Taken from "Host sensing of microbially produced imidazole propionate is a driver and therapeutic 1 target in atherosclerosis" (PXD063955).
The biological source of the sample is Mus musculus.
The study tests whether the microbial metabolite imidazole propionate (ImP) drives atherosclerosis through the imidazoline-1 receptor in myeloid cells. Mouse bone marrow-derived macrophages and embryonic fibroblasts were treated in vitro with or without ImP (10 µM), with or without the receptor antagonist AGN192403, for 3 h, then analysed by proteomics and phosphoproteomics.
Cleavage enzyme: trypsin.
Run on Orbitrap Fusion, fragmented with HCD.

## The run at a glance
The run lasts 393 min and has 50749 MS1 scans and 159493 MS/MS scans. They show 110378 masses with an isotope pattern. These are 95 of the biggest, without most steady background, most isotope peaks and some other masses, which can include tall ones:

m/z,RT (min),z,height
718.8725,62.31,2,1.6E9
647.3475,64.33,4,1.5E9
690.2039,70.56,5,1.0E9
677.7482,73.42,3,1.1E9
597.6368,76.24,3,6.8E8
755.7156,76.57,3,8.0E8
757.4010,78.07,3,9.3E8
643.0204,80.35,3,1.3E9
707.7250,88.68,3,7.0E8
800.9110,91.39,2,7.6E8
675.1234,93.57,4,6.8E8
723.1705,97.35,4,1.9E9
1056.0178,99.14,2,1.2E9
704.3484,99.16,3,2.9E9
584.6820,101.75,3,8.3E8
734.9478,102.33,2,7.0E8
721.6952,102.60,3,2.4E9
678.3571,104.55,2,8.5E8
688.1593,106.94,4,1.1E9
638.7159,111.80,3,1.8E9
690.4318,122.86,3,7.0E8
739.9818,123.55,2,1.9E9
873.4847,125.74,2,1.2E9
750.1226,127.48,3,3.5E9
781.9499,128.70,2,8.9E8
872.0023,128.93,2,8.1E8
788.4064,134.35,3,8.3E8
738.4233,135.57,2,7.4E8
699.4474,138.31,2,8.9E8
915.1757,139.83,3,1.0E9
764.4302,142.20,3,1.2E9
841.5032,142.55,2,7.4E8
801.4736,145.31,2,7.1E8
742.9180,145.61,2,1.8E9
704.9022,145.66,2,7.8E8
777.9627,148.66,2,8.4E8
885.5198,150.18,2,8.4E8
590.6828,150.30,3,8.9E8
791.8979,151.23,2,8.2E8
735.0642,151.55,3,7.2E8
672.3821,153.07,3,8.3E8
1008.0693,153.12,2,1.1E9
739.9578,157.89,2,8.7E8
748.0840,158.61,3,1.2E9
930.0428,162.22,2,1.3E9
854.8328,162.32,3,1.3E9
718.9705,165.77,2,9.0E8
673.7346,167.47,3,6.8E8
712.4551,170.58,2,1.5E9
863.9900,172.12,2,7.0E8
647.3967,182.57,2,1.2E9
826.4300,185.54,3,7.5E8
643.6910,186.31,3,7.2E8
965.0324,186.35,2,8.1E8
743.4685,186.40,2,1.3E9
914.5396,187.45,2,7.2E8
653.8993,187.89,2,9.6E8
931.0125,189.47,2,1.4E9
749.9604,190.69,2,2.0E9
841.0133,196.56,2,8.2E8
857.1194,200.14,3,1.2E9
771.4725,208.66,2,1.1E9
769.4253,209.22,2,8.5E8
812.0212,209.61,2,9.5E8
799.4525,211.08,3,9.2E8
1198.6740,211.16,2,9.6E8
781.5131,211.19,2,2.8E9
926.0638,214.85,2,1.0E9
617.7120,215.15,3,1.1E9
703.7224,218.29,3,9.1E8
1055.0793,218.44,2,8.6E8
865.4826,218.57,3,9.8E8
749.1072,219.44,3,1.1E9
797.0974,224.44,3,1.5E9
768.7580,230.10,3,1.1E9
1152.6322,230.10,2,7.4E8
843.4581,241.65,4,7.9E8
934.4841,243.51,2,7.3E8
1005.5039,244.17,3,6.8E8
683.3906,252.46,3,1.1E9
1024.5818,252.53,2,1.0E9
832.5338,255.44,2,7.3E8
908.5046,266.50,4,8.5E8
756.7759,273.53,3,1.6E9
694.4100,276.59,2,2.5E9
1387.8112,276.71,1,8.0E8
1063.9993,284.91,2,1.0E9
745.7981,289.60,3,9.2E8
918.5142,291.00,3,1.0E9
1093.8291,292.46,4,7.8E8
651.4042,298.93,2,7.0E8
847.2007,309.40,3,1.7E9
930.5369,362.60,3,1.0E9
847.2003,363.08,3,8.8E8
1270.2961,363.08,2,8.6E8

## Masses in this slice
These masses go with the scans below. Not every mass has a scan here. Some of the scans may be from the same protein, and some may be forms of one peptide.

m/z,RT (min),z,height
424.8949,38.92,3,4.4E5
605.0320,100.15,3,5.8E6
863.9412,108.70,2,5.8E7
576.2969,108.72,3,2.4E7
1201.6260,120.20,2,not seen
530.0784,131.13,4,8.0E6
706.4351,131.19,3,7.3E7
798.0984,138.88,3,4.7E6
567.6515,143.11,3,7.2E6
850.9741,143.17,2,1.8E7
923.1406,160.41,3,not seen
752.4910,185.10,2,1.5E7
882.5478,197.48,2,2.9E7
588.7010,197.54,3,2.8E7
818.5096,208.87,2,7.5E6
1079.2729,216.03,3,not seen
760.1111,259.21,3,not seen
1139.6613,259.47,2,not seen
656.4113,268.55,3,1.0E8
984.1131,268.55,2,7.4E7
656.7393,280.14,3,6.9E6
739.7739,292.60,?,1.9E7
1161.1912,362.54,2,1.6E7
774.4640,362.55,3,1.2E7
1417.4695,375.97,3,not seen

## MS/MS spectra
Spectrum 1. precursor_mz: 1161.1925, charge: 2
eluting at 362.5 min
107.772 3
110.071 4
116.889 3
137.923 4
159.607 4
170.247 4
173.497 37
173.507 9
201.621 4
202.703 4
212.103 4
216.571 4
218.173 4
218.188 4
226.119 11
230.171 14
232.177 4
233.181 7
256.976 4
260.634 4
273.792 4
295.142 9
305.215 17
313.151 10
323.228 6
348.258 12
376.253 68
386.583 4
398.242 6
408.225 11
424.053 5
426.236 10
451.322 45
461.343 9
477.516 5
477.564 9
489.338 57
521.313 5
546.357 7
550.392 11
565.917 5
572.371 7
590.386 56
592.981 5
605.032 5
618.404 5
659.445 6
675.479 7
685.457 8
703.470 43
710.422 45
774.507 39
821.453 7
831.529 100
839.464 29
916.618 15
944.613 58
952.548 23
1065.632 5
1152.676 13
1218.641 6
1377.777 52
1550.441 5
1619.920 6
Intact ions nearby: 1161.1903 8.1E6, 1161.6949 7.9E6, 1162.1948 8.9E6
Best candidate: (tmtpro)-AITIAGIPQSIIEC(cam)VK(tmtpro)
Chance of being right: 99%
Interpreted peaks: 831.529 (b(6)), 376.253 (b(1)), 944.613 (b(7)), 489.338 (b(2)), 590.386 (b(3)), 1377.777 (y(9)), 710.422 (y(3)), 451.322 (y(1)), 703.470 (b(4)), 774.507 (b(5)), 839.464 (y(4)), 952.548 (y(5)), 305.215 (cleaved tag), 916.618 (a(7)), 1152.676 (y(7)), 348.258 (a(1)), 226.119 (int. PQ), 550.392 (y(2)), 313.151 (int. PQS), 426.236 (int. IPQS), 295.142 (int. PQS-H2O), 461.343 (a(2)), 685.457 (b(4)-H2O), 675.479 (a(4)), 572.371 (b(3)-H2O), 821.453 (y(4)-H2O), 1065.632 (y(6))

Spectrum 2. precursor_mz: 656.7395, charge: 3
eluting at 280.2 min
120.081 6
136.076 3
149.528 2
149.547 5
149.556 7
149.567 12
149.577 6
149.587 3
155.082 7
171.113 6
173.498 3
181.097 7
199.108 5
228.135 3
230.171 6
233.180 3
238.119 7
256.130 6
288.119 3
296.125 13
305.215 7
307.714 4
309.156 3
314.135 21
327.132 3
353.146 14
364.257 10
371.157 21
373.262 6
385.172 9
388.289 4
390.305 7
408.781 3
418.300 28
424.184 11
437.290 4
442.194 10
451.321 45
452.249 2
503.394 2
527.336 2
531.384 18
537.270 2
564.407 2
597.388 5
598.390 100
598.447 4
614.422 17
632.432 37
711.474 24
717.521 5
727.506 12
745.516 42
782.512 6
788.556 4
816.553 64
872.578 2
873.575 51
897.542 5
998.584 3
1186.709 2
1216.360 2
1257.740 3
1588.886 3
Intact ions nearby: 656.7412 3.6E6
Best candidate: (tmtpro)-IITLAGPTN(deam)AIFK(tmtpro)
Chance of being right: 99%
Interpreted peaks: 598.390 (y(2)), 816.553 (b(5)), 873.575 (b(6)), 451.321 (y(1)), 745.516 (b(4)), 632.432 (b(3)), 418.300 (b(1)), 711.474 (y(3)), 371.157 (int. GPTN(deam)), 314.135 (int. PTN(deam)), 531.384 (b(2)), 614.422 (b(3)-H2O), 296.125 (int. PTN(deam)-H2O), 727.506 (b(4)-H2O), 385.172 (int. PTN(deam)A), 238.119 (int. GPT-H2O), 155.082 (int. GP), 305.215 (cleaved tag), 181.097 (int. PT-H2O), 390.305 (a(1)), 171.113 (int. PT-CO), 120.081 (immonium F), 256.130 (int. GPT), 782.512 (y(4)), 897.542 (y(5)), 717.521 (a(4)), 199.108 (int. PT), 788.556 (a(5)), 1257.740 (b(10)), 998.584 (y(6)), 288.119 (int. TN(deam)A), 1186.709 (b(9)), 503.394 (a(2))

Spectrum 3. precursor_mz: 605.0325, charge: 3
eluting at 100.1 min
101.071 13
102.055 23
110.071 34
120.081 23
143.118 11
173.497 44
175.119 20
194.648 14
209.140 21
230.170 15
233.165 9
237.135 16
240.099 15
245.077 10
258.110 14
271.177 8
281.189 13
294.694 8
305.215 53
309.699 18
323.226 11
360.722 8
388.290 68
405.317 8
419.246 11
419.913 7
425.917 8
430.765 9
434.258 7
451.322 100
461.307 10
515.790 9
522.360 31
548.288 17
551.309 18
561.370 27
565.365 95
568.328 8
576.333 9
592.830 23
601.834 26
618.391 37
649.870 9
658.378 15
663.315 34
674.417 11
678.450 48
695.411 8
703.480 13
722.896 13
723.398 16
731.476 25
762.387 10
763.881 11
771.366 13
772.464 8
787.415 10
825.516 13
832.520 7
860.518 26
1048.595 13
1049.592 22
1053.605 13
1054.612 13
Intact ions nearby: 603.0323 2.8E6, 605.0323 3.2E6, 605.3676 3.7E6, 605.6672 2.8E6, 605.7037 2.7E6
Best candidate: K(tmtpro)QGLEQFINK(tmtpro)
Chance of being right: 98%
Interpreted peaks: 451.322 (y(1)), 565.365 (y(2)), 305.215 (cleaved tag), 678.450 (y(3)), 618.391 (b(3)), 561.370 (b(2)), 860.518 (b(5)), 731.476 (b(4)), 120.081 (immonium F), 102.055 (immonium E), 309.699 (b(3)^2+), 101.071 (immonium Q), 703.480 (a(4)), 825.516 (y(4)), 281.189 (b(2)^2+), 430.765 (b(5)^2+), 568.328 (b(7)^2+), 405.317 (a(1)), 832.520 (a(5))

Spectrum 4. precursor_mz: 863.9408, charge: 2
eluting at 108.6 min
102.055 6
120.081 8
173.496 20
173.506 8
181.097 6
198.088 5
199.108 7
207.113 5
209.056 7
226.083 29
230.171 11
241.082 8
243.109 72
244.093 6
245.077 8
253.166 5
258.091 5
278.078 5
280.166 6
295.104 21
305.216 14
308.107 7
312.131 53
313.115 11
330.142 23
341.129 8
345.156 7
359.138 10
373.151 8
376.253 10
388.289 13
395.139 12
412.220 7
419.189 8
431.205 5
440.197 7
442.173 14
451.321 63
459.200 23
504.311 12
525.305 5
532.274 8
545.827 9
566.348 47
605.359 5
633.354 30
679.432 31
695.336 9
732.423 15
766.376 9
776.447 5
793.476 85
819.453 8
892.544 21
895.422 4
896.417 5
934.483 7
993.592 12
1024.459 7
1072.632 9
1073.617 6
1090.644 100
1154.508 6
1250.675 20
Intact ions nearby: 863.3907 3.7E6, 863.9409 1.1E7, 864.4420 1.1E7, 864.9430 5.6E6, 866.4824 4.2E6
Best candidate: NQSFC(cam)PTVNLDK(tmtpro)
Chance of being right: 99%
Interpreted peaks: 1090.644 (y(7)), 793.476 (y(4)), 243.109 (b(2)), 451.321 (y(1)), 312.131 (b(3)-H2O), 566.348 (y(2)), 679.432 (y(3)), 226.083 (b(2)-NH3), 330.142 (b(3)), 459.200 (b(4)-H2O), 892.544 (y(5)), 1250.675 (y(8)), 305.216 (cleaved tag), 395.139 (int. SFC(cam)), 993.592 (y(6)), 313.115 (b(3)-NH3), 359.138 (int. C(cam)PT), 545.827 (y(7)^2+), 1072.632 (y(7)-H2O), 120.081 (immonium F), 341.129 (int. C(cam)PT-H2O), 412.220 (int. PTVN), 199.108 (int. PT), 308.107 (int. FC(cam)), 1073.617 (y(7)-NH3), 181.097 (int. PT-H2O), 776.447 (y(4)-NH3), 525.305 (int. PTVNL), 258.091 (int. C(cam)P)

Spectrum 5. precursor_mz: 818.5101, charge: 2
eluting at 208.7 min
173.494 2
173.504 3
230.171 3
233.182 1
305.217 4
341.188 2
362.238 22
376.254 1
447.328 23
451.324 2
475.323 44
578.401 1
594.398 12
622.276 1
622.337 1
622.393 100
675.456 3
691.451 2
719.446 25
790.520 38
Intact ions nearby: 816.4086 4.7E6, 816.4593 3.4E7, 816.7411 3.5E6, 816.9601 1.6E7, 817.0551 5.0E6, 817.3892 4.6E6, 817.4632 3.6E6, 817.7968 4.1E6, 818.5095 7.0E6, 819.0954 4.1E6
Best candidate: unidentified

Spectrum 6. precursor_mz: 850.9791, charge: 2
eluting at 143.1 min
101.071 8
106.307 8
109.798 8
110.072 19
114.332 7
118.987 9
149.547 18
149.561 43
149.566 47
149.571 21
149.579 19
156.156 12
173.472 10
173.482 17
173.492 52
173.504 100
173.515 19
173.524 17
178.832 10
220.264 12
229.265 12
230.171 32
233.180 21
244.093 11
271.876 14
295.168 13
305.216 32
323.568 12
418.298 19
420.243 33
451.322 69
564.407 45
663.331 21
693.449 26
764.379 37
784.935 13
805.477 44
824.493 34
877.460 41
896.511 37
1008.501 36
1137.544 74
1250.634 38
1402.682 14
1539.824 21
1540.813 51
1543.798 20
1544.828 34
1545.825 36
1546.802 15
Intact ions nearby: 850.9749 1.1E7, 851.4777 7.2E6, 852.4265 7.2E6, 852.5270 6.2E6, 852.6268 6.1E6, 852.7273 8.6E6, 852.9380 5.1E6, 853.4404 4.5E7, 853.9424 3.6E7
Best candidate: (tmtpro)-DNETLMELK(tmtpro)
Chance of being right: 90%
Interpreted peaks: 1137.544 (b(7)), 451.322 (y(1)), 564.407 (y(2)), 877.460 (b(5)), 1250.634 (b(8)), 764.379 (b(4)), 1008.501 (b(6)), 824.493 (y(4)), 420.243 (b(1)), 305.216 (cleaved tag), 693.449 (y(3)), 663.331 (b(3))

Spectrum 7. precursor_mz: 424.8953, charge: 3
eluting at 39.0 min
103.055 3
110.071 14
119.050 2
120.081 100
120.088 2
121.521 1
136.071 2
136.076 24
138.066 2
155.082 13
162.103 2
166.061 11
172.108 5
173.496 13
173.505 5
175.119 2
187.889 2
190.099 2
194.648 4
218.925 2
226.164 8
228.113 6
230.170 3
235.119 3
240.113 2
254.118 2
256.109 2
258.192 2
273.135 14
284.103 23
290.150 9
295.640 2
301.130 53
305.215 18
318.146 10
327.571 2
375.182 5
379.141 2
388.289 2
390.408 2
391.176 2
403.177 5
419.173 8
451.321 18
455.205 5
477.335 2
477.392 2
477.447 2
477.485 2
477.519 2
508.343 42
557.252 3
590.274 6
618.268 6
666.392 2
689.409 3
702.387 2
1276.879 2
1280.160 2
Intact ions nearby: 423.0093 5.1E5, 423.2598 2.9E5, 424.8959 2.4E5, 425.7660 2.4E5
Best candidate: YHPGYFGK(tmtpro)
Chance of being right: 98%
Interpreted peaks: 120.081 (immonium F), 301.130 (b(2)), 508.343 (y(2)), 136.076 (immonium Y), 451.321 (y(1)), 305.215 (cleaved tag), 110.071 (immonium H), 273.135 (a(2)), 155.082 (int. PG), 318.146 (int. PGY), 226.164 (y(1)^2+), 618.268 (b(5)), 590.274 (a(5)), 455.205 (b(4)), 235.119 (int. HP)

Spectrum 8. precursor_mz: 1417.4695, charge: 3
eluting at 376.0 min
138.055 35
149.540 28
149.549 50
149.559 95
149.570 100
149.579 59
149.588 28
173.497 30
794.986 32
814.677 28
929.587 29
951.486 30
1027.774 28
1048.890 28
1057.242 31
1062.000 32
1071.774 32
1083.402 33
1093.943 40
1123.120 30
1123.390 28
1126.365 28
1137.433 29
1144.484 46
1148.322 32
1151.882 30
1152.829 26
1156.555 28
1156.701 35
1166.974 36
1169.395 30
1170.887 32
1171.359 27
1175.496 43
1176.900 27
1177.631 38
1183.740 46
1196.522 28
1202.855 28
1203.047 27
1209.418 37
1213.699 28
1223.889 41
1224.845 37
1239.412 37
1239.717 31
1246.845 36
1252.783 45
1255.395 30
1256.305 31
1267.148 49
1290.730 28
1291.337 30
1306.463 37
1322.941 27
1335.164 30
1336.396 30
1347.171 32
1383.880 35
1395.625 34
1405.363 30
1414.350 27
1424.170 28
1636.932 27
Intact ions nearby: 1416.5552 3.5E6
Best candidate: (tmtpro)-SK(tmtpro)LN(deam)HNAAFVQIPIGLEGDFK(tmtpro)GIIDLIEER
Chance of being right: 25%
Could also be: (tmtpro)-SK(tmtpro)LNHN(deam)AAFVQIPIGLEGDFK(tmtpro)GIIDLIEER, probability 20%; (tmtpro)-VM(ox)GAVTK(tmtpro)VDTSRPRGPLLSTVSQTQGHTAAQK(tmtpro), probability 15%; (tmtpro)-SK(tmtpro)LNHNAAFVQIPIGLEGDFK(tmtpro)GIIDLIEER at M+1, probability 10%
Interpreted peaks under the best match: 1636.932 (y(11))

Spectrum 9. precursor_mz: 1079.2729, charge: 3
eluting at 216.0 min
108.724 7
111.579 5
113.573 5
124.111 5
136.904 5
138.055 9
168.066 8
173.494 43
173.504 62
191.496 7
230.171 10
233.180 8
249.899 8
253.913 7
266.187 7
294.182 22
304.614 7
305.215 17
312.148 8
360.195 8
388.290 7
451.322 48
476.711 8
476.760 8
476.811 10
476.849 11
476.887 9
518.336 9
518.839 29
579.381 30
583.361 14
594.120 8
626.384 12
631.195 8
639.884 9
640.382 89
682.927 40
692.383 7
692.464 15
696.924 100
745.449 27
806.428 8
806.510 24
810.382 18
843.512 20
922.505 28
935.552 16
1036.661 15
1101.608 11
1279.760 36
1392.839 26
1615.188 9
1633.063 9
Best candidate: (tmtpro)-ALK(tmtpro)DENLPPVIC(cam)QDVENLQK(tmtpro)
Chance of being right: 99%
Interpreted peaks: 696.924 (b(7)^2+), 640.382 (b(6)^2+), 451.322 (y(1)), 1279.760 (b(6)), 579.381 (y(2)), 518.839 (b(4)^2+), 922.505 (y(13)^2+), 745.449 (b(8)^2+), 1392.839 (b(7)), 806.510 (y(4)), 294.182 (int. PPV), 843.512 (b(10)^2+), 305.215 (cleaved tag), 935.552 (y(5)), 1036.661 (b(4)), 692.464 (y(3)), 583.361 (b(5)^2+), 1101.608 (b(14)^2+)

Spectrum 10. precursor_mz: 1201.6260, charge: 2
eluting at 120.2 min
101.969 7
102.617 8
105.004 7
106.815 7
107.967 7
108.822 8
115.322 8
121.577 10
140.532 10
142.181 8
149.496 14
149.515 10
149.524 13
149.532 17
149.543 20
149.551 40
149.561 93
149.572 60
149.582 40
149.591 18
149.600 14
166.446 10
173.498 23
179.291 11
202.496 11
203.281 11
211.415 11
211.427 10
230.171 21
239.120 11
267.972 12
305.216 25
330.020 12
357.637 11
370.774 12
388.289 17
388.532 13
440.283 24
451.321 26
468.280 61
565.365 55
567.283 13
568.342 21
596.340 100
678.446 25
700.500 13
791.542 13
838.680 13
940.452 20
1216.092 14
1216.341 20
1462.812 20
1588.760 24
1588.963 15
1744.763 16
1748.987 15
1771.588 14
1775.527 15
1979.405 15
Best candidate: (tmtpro)-YQPC(cam)SPSTQEELINK(tmtpro)
Chance of being right: 99%
Interpreted peaks: 596.340 (b(2)), 468.280 (b(1)), 565.365 (y(2)), 451.321 (y(1)), 305.216 (cleaved tag), 678.446 (y(3)), 440.283 (a(1)), 568.342 (a(2)), 1462.812 (y(10)), 940.452 (b(5)), 791.542 (y(4))

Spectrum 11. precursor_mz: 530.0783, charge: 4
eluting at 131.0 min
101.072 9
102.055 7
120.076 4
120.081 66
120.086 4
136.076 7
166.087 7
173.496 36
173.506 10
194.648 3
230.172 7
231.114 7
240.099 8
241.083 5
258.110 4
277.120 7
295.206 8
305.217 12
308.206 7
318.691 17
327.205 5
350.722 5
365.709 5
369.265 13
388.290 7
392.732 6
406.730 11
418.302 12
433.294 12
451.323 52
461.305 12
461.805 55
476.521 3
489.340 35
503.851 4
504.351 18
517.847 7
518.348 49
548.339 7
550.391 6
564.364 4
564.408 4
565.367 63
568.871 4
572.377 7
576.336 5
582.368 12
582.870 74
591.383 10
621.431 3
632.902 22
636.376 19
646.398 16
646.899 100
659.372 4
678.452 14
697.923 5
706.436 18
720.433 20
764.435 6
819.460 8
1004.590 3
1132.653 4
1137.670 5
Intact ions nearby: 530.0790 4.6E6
Against scan 3, the neutral mass is about 304.21 Da heavier. Shared peaks include scan 3's y(1), y(2) and y(3). Moved by the same mass, divided by the ion's charge: scan 3's b(2)^2+ to 433.294, b(3)^2+ to 461.805, b(5)^2+ to 582.870, b(7)^2+ to 720.433.
Best candidate: (tmtpro)-K(tmtpro)QGLEQFINK(tmtpro)
Chance of being right: 99%
Interpreted peaks: 646.899 (b(6)^2+), 582.870 (b(5)^2+), 120.081 (immonium F), 565.367 (y(2)), 461.805 (b(3)^2+), 451.323 (y(1)), 518.348 (b(4)^2+), 720.433 (b(7)^2+), 706.436 (precursor^3+), 678.452 (y(3)), 369.265 (b(1)^2+), 305.217 (cleaved tag), 433.294 (b(2)^2+), 101.072 (immonium Q), 240.099 (int. EQ-H2O), 102.055 (immonium E), 548.339 (y(2)-NH3), 258.110 (int. EQ)

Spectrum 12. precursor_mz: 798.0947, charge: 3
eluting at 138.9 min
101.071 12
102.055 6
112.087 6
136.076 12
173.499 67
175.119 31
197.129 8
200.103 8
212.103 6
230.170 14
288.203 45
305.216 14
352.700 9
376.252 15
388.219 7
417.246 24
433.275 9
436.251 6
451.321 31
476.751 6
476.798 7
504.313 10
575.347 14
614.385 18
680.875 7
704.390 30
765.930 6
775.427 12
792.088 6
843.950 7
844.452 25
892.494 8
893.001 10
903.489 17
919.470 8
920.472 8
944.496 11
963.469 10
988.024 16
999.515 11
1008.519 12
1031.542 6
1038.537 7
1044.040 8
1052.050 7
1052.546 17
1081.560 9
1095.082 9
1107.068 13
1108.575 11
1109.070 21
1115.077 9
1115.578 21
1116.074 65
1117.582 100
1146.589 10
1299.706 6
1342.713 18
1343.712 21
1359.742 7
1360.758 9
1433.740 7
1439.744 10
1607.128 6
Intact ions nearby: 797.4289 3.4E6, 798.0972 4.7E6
Best candidate: none found
Seems to contain ions of: (tmtpro)-AQAEAQQPVFNTLRDELR (3+), giving 175.119 (y(1)), 288.203 (y(2)), 417.246 (y(3)), 504.313 (b(2)), 575.347 (b(3)), 704.390 (b(4)), 775.427 (b(5)), 903.489 (b(6)), 1031.542 (b(7)), 1359.742 (y(11))

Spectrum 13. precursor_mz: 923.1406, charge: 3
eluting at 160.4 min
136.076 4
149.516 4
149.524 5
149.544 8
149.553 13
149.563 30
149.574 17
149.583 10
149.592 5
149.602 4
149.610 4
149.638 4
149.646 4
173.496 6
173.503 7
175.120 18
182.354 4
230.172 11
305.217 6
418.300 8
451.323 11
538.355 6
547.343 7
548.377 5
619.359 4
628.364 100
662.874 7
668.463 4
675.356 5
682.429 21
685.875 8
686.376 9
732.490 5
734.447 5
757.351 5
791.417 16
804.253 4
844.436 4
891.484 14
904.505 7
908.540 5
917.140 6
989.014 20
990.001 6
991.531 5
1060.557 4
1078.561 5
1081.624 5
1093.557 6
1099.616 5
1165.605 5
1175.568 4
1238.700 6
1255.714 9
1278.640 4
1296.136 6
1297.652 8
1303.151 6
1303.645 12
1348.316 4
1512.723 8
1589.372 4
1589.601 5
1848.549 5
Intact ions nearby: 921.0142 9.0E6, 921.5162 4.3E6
Best candidate: (tmtpro)-LEEDISSSMTN(deam)STAASRPPVTLR
Chance of being right: 99%
Interpreted peaks: 628.364 (y(12)^2+), 682.429 (y(6)), 989.014 (y(19)^2+), 175.120 (y(1)), 791.417 (b(4)), 1255.714 (y(12)), 686.376 (y(13)^2+ isotope), 685.875 (y(13)^2+), 418.300 (b(1)), 1512.723 (b(11)), 547.343 (b(2)), 904.505 (b(5)), 1238.700 (y(12)-NH3), 305.217 (cleaved tag), 917.140 (precursor-H2O^3+), 991.531 (b(6)), 1078.561 (b(7)), 908.540 (y(8)-NH3), 1165.605 (b(8)), 1060.557 (b(7)-H2O), 1175.568 (y(22)^2+), 619.359 (y(12)-H2O^2+), 1278.640 (b(9)-H2O)

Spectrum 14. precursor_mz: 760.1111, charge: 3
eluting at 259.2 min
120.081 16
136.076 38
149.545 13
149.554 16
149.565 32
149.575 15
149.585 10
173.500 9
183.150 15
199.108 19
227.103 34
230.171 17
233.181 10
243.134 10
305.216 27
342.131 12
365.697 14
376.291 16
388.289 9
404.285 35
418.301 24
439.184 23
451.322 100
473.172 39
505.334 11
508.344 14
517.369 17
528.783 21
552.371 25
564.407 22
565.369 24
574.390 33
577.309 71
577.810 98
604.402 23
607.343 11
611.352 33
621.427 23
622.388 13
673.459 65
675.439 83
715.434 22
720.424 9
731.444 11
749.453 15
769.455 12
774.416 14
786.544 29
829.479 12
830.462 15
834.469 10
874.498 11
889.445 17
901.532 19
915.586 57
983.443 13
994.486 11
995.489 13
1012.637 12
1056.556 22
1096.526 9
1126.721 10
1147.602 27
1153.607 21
Best candidate: (tmtpro)-VIGVLEPLPPEDYTK(tmtpro)
Chance of being right: 99%
Interpreted peaks: 451.322 (y(1)), 577.810 (y(7)^2+ isotope), 577.309 (y(7)^2+), 673.459 (b(4)), 915.586 (b(6)), 136.076 (immonium Y), 404.285 (b(1)), 574.390 (b(3)), 786.544 (b(5)), 305.216 (cleaved tag), 552.371 (y(2)), 439.184 (int. PPED), 1056.556 (y(6)), 715.434 (y(3)), 1153.607 (y(7)), 528.783 (y(6)^2+), 517.369 (b(2)), 376.291 (a(1)), 830.462 (y(4)), 342.131 (int. PED), 1012.637 (b(7))

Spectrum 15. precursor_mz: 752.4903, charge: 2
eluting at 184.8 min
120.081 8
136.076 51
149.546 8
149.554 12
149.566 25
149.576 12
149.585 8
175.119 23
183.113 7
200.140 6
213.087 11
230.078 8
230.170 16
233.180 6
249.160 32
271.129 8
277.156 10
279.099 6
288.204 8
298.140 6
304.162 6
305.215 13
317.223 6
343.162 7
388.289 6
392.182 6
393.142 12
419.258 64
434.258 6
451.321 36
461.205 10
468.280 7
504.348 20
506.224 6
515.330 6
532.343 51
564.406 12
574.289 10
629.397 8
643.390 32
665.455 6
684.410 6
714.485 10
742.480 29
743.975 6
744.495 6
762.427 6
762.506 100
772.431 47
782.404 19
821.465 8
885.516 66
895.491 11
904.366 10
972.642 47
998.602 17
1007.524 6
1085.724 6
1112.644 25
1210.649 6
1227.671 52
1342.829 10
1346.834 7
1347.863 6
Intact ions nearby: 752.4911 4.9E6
Best candidate: (tmtpro)-NIPIPTLK(tmtpro)
Chance of being right: 99%
Interpreted peaks: 762.506 (y(4)), 419.258 (b(1)), 532.343 (b(2)), 972.642 (y(6)), 451.321 (y(1)), 742.480 (b(4)), 504.348 (a(2)), 305.215 (cleaved tag), 564.406 (y(2)), 714.485 (a(4)), 629.397 (b(3)), 1085.724 (y(7)), 743.975 (precursor-NH3^2+), 744.495 (y(4)-H2O), 665.455 (y(3))

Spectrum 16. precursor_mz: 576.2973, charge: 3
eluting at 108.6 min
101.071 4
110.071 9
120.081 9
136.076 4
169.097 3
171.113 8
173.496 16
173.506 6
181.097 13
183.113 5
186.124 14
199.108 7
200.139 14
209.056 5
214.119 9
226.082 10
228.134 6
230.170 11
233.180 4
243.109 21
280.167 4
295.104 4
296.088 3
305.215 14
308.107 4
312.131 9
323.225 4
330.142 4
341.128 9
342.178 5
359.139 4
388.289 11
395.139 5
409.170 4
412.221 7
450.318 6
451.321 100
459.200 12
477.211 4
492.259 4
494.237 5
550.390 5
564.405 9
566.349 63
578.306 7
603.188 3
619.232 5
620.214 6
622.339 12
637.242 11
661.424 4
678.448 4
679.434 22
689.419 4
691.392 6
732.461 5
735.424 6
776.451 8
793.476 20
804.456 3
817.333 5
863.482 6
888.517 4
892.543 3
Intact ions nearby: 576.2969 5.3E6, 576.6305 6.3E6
The same neutral mass as scan 4, in a different charge state and at about the same time. Shared peaks include that scan's b(2), b(3), y(1), y(2), y(3), y(4) and y(5).
Best candidate: NQSFC(cam)PTVNLDK(tmtpro)
Chance of being right: 99%
Interpreted peaks: 451.321 (y(1)), 566.349 (y(2)), 679.434 (y(3)), 243.109 (b(2)), 793.476 (y(4)), 200.139 (int. NL-CO), 305.215 (cleaved tag), 186.124 (int. VN-CO), 181.097 (int. PT-H2O), 459.200 (b(4)-H2O), 637.242 (b(5)), 226.082 (b(2)-NH3), 312.131 (b(3)-H2O), 120.081 (immonium F), 214.119 (int. VN), 341.128 (int. C(cam)PT-H2O), 776.451 (y(4)-NH3), 171.113 (int. PT-CO), 412.221 (int. PTVN), 199.108 (int. PT), 228.134 (int. NL), 620.214 (b(5)-NH3), 395.139 (int. SFC(cam)), 817.333 (b(7)-H2O), 619.232 (b(5)-H2O), 477.211 (b(4)), 330.142 (b(3)), 101.071 (immonium Q), 359.139 (int. C(cam)PT), 661.424 (y(3)-H2O), 308.107 (int. FC(cam)), 892.543 (y(5))

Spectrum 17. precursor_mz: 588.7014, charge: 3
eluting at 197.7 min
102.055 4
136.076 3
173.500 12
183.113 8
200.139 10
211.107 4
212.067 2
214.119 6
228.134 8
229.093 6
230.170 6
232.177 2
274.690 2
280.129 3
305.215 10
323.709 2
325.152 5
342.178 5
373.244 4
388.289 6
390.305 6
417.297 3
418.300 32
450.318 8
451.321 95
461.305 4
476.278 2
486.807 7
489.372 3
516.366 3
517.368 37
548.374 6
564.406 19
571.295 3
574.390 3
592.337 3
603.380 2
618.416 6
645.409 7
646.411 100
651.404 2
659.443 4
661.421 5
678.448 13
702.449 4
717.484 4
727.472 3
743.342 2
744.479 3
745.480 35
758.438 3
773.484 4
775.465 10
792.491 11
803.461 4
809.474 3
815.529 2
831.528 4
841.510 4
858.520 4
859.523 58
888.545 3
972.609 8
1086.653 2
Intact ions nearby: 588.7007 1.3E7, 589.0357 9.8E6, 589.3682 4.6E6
Best candidate: (tmtpro)-LVEVNLNNIK(tmtpro)
Chance of being right: 99%
Interpreted peaks: 646.411 (b(3)), 451.321 (y(1)), 859.523 (b(5)), 517.368 (b(2)), 745.480 (b(4)), 418.300 (b(1)), 564.406 (y(2)), 678.448 (y(3)), 792.491 (y(4)), 775.465 (y(4)-NH3), 200.139 (int. NL-CO), 305.215 (cleaved tag), 228.134 (int. NL), 972.609 (b(6)), 229.093 (int. NN), 214.119 (int. VN), 390.305 (a(1)), 618.416 (a(3)), 342.178 (int. NLN), 661.421 (y(3)-NH3), 831.528 (a(5)), 717.484 (a(4)), 102.055 (immonium E), 841.510 (b(5)-H2O), 727.472 (b(4)-H2O), 489.372 (a(2)), 888.545 (y(5)-NH3), 1086.653 (b(7))

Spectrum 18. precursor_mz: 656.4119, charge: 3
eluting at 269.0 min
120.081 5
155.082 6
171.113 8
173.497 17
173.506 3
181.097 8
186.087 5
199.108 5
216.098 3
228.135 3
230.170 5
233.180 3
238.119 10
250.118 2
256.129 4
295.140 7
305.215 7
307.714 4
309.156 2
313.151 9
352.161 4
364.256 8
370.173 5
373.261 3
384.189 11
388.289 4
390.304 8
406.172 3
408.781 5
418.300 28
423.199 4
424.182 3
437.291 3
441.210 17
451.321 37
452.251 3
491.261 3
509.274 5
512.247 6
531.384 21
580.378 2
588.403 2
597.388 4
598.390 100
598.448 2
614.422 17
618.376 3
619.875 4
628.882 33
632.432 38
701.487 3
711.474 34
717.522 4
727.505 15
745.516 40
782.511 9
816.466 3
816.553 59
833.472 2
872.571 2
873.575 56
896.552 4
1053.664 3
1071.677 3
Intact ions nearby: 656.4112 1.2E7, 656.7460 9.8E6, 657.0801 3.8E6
Relative to scan 2, the neutral mass is about 0.98 Da lighter. The peaks in common include that scan's b(3), b(4), b(5), b(6), y(1), y(2), y(3) and y(4). Moved by the same mass: scan 2's y(5) to 896.552.
Best candidate: (tmtpro)-IITLAGPTNAIFK(tmtpro)
Chance of being right: 99%
Interpreted peaks: 598.390 (y(2)), 816.553 (b(5)), 873.575 (b(6)), 745.516 (b(4)), 632.432 (b(3)), 451.321 (y(1)), 711.474 (y(3)), 418.300 (b(1)), 531.384 (b(2)), 614.422 (b(3)-H2O), 727.505 (b(4)-H2O), 384.189 (int. PTNA), 238.119 (int. GPT-H2O), 782.511 (y(4)), 313.151 (int. PTN), 181.097 (int. PT-H2O), 390.304 (a(1)), 171.113 (int. PT-CO), 305.215 (cleaved tag), 295.140 (int. PTN-H2O), 155.082 (int. GP), 199.108 (int. PT), 186.087 (int. NA), 120.081 (immonium F), 370.173 (int. GPTN), 256.129 (int. GPT), 717.522 (a(4)), 896.552 (y(5)), 1053.664 (b(8)-H2O), 216.098 (int. TN), 1071.677 (b(8)), 580.378 (y(2)-H2O)

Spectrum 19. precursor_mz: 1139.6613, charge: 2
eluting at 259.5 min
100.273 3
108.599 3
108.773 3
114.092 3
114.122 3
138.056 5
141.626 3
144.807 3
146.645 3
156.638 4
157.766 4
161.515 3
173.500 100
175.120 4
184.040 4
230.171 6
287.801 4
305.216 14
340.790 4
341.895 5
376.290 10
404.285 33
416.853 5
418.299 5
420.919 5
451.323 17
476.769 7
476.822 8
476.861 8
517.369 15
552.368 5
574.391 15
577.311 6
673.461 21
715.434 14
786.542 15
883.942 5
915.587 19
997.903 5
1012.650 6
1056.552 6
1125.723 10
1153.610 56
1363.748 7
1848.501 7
The same neutral mass as scan 14, at another charge and at about the same time. Shared peaks include scan 14's b(6), b(7), y(1), y(2), y(3), y(6), y(7) and y(7)^2+.
Best candidate: (tmtpro)-VIGVLEPLPPEDYTK(tmtpro)
Chance of being right: 99%
Interpreted peaks: 1153.610 (y(7)), 404.285 (b(1)), 673.461 (b(4)), 915.587 (b(6)), 451.323 (y(1)), 786.542 (b(5)), 517.369 (b(2)), 574.391 (b(3)), 305.216 (cleaved tag), 715.434 (y(3)), 1125.723 (b(8)), 376.290 (a(1)), 1363.748 (y(9)), 1056.552 (y(6)), 577.311 (y(7)^2+), 1012.650 (b(7)), 552.368 (y(2))

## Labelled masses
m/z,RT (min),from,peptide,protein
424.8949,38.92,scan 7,YHPGYFGK(tmtpro),Rpl27a
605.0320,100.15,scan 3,K(tmtpro)QGLEQFINK(tmtpro),Snx3
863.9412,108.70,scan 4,NQSFC(cam)PTVNLDK(tmtpro),Rpl27a
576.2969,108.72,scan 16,NQSFC(cam)PTVNLDK(tmtpro),Rpl27a
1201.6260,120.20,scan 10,(tmtpro)-YQPC(cam)SPSTQEELINK(tmtpro),Gfm1
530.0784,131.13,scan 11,(tmtpro)-K(tmtpro)QGLEQFINK(tmtpro),Snx3
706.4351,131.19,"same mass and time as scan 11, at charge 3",(tmtpro)-K(tmtpro)QGLEQFINK(tmtpro),Snx3
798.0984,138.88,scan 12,unassigned,-
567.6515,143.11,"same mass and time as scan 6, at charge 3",(tmtpro)-DNETLMELK(tmtpro),Tmod3
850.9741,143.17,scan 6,(tmtpro)-DNETLMELK(tmtpro),Tmod3
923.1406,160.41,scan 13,(tmtpro)-LEEDISSSMTN(deam)STAASRPPVTLR,Pcbp2
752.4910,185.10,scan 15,(tmtpro)-NIPIPTLK(tmtpro),Tmod3 (or a close relative)
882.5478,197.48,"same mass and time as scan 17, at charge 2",(tmtpro)-LVEVNLNNIK(tmtpro),Tmod3
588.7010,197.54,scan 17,(tmtpro)-LVEVNLNNIK(tmtpro),Tmod3
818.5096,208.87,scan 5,unassigned,-
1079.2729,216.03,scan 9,(tmtpro)-ALK(tmtpro)DENLPPVIC(cam)QDVENLQK(tmtpro),Nup58
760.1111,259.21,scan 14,(tmtpro)-VIGVLEPLPPEDYTK(tmtpro),Gfm1
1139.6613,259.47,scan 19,(tmtpro)-VIGVLEPLPPEDYTK(tmtpro),Gfm1
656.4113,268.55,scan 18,(tmtpro)-IITLAGPTNAIFK(tmtpro),Pcbp2
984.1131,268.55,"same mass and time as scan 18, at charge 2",(tmtpro)-IITLAGPTNAIFK(tmtpro),Pcbp2
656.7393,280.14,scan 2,(tmtpro)-IITLAGPTN(deam)AIFK(tmtpro),Pcbp2
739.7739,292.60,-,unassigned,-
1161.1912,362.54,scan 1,(tmtpro)-AITIAGIPQSIIEC(cam)VK(tmtpro),Pcbp2
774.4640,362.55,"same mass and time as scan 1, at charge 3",(tmtpro)-AITIAGIPQSIIEC(cam)VK(tmtpro),Pcbp2
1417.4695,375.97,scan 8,(tmtpro)-SK(tmtpro)LN(deam)HNAAFVQIPIGLEGDFK(tmtpro)GIIDLIEER (only a guess),"Gfm1, if the peptide is right"

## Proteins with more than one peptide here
- Scans 1, 2, 13 and 18: 3 peptides of Poly(rC)-binding protein 2 (Pcbp2, Q61990). These scans cover residues 58-70, 79-101 and 145-160 of its 362 residues.
- Scans 4, 7 and 16: 2 peptides of Large ribosomal subunit protein uL15 (Rpl27a, P14115). These scans cover residues 48-55 and 66-77 of its 148 residues.
- Scans 6, 15 and 17: 3 peptides of Tropomodulin-3 (Tmod3, Q9JHJ0). These scans cover residues 200-217 and 281-289 of its 352 residues. 1 of the peptides could also come from a close relative.
- Scans 10, 14 and 19: 2 peptides of Elongation factor G, mitochondrial (Gfm1, Q8K0D5). These scans cover residues 552-566 and 720-734 of its 751 residues. Scan 8 may belong here too.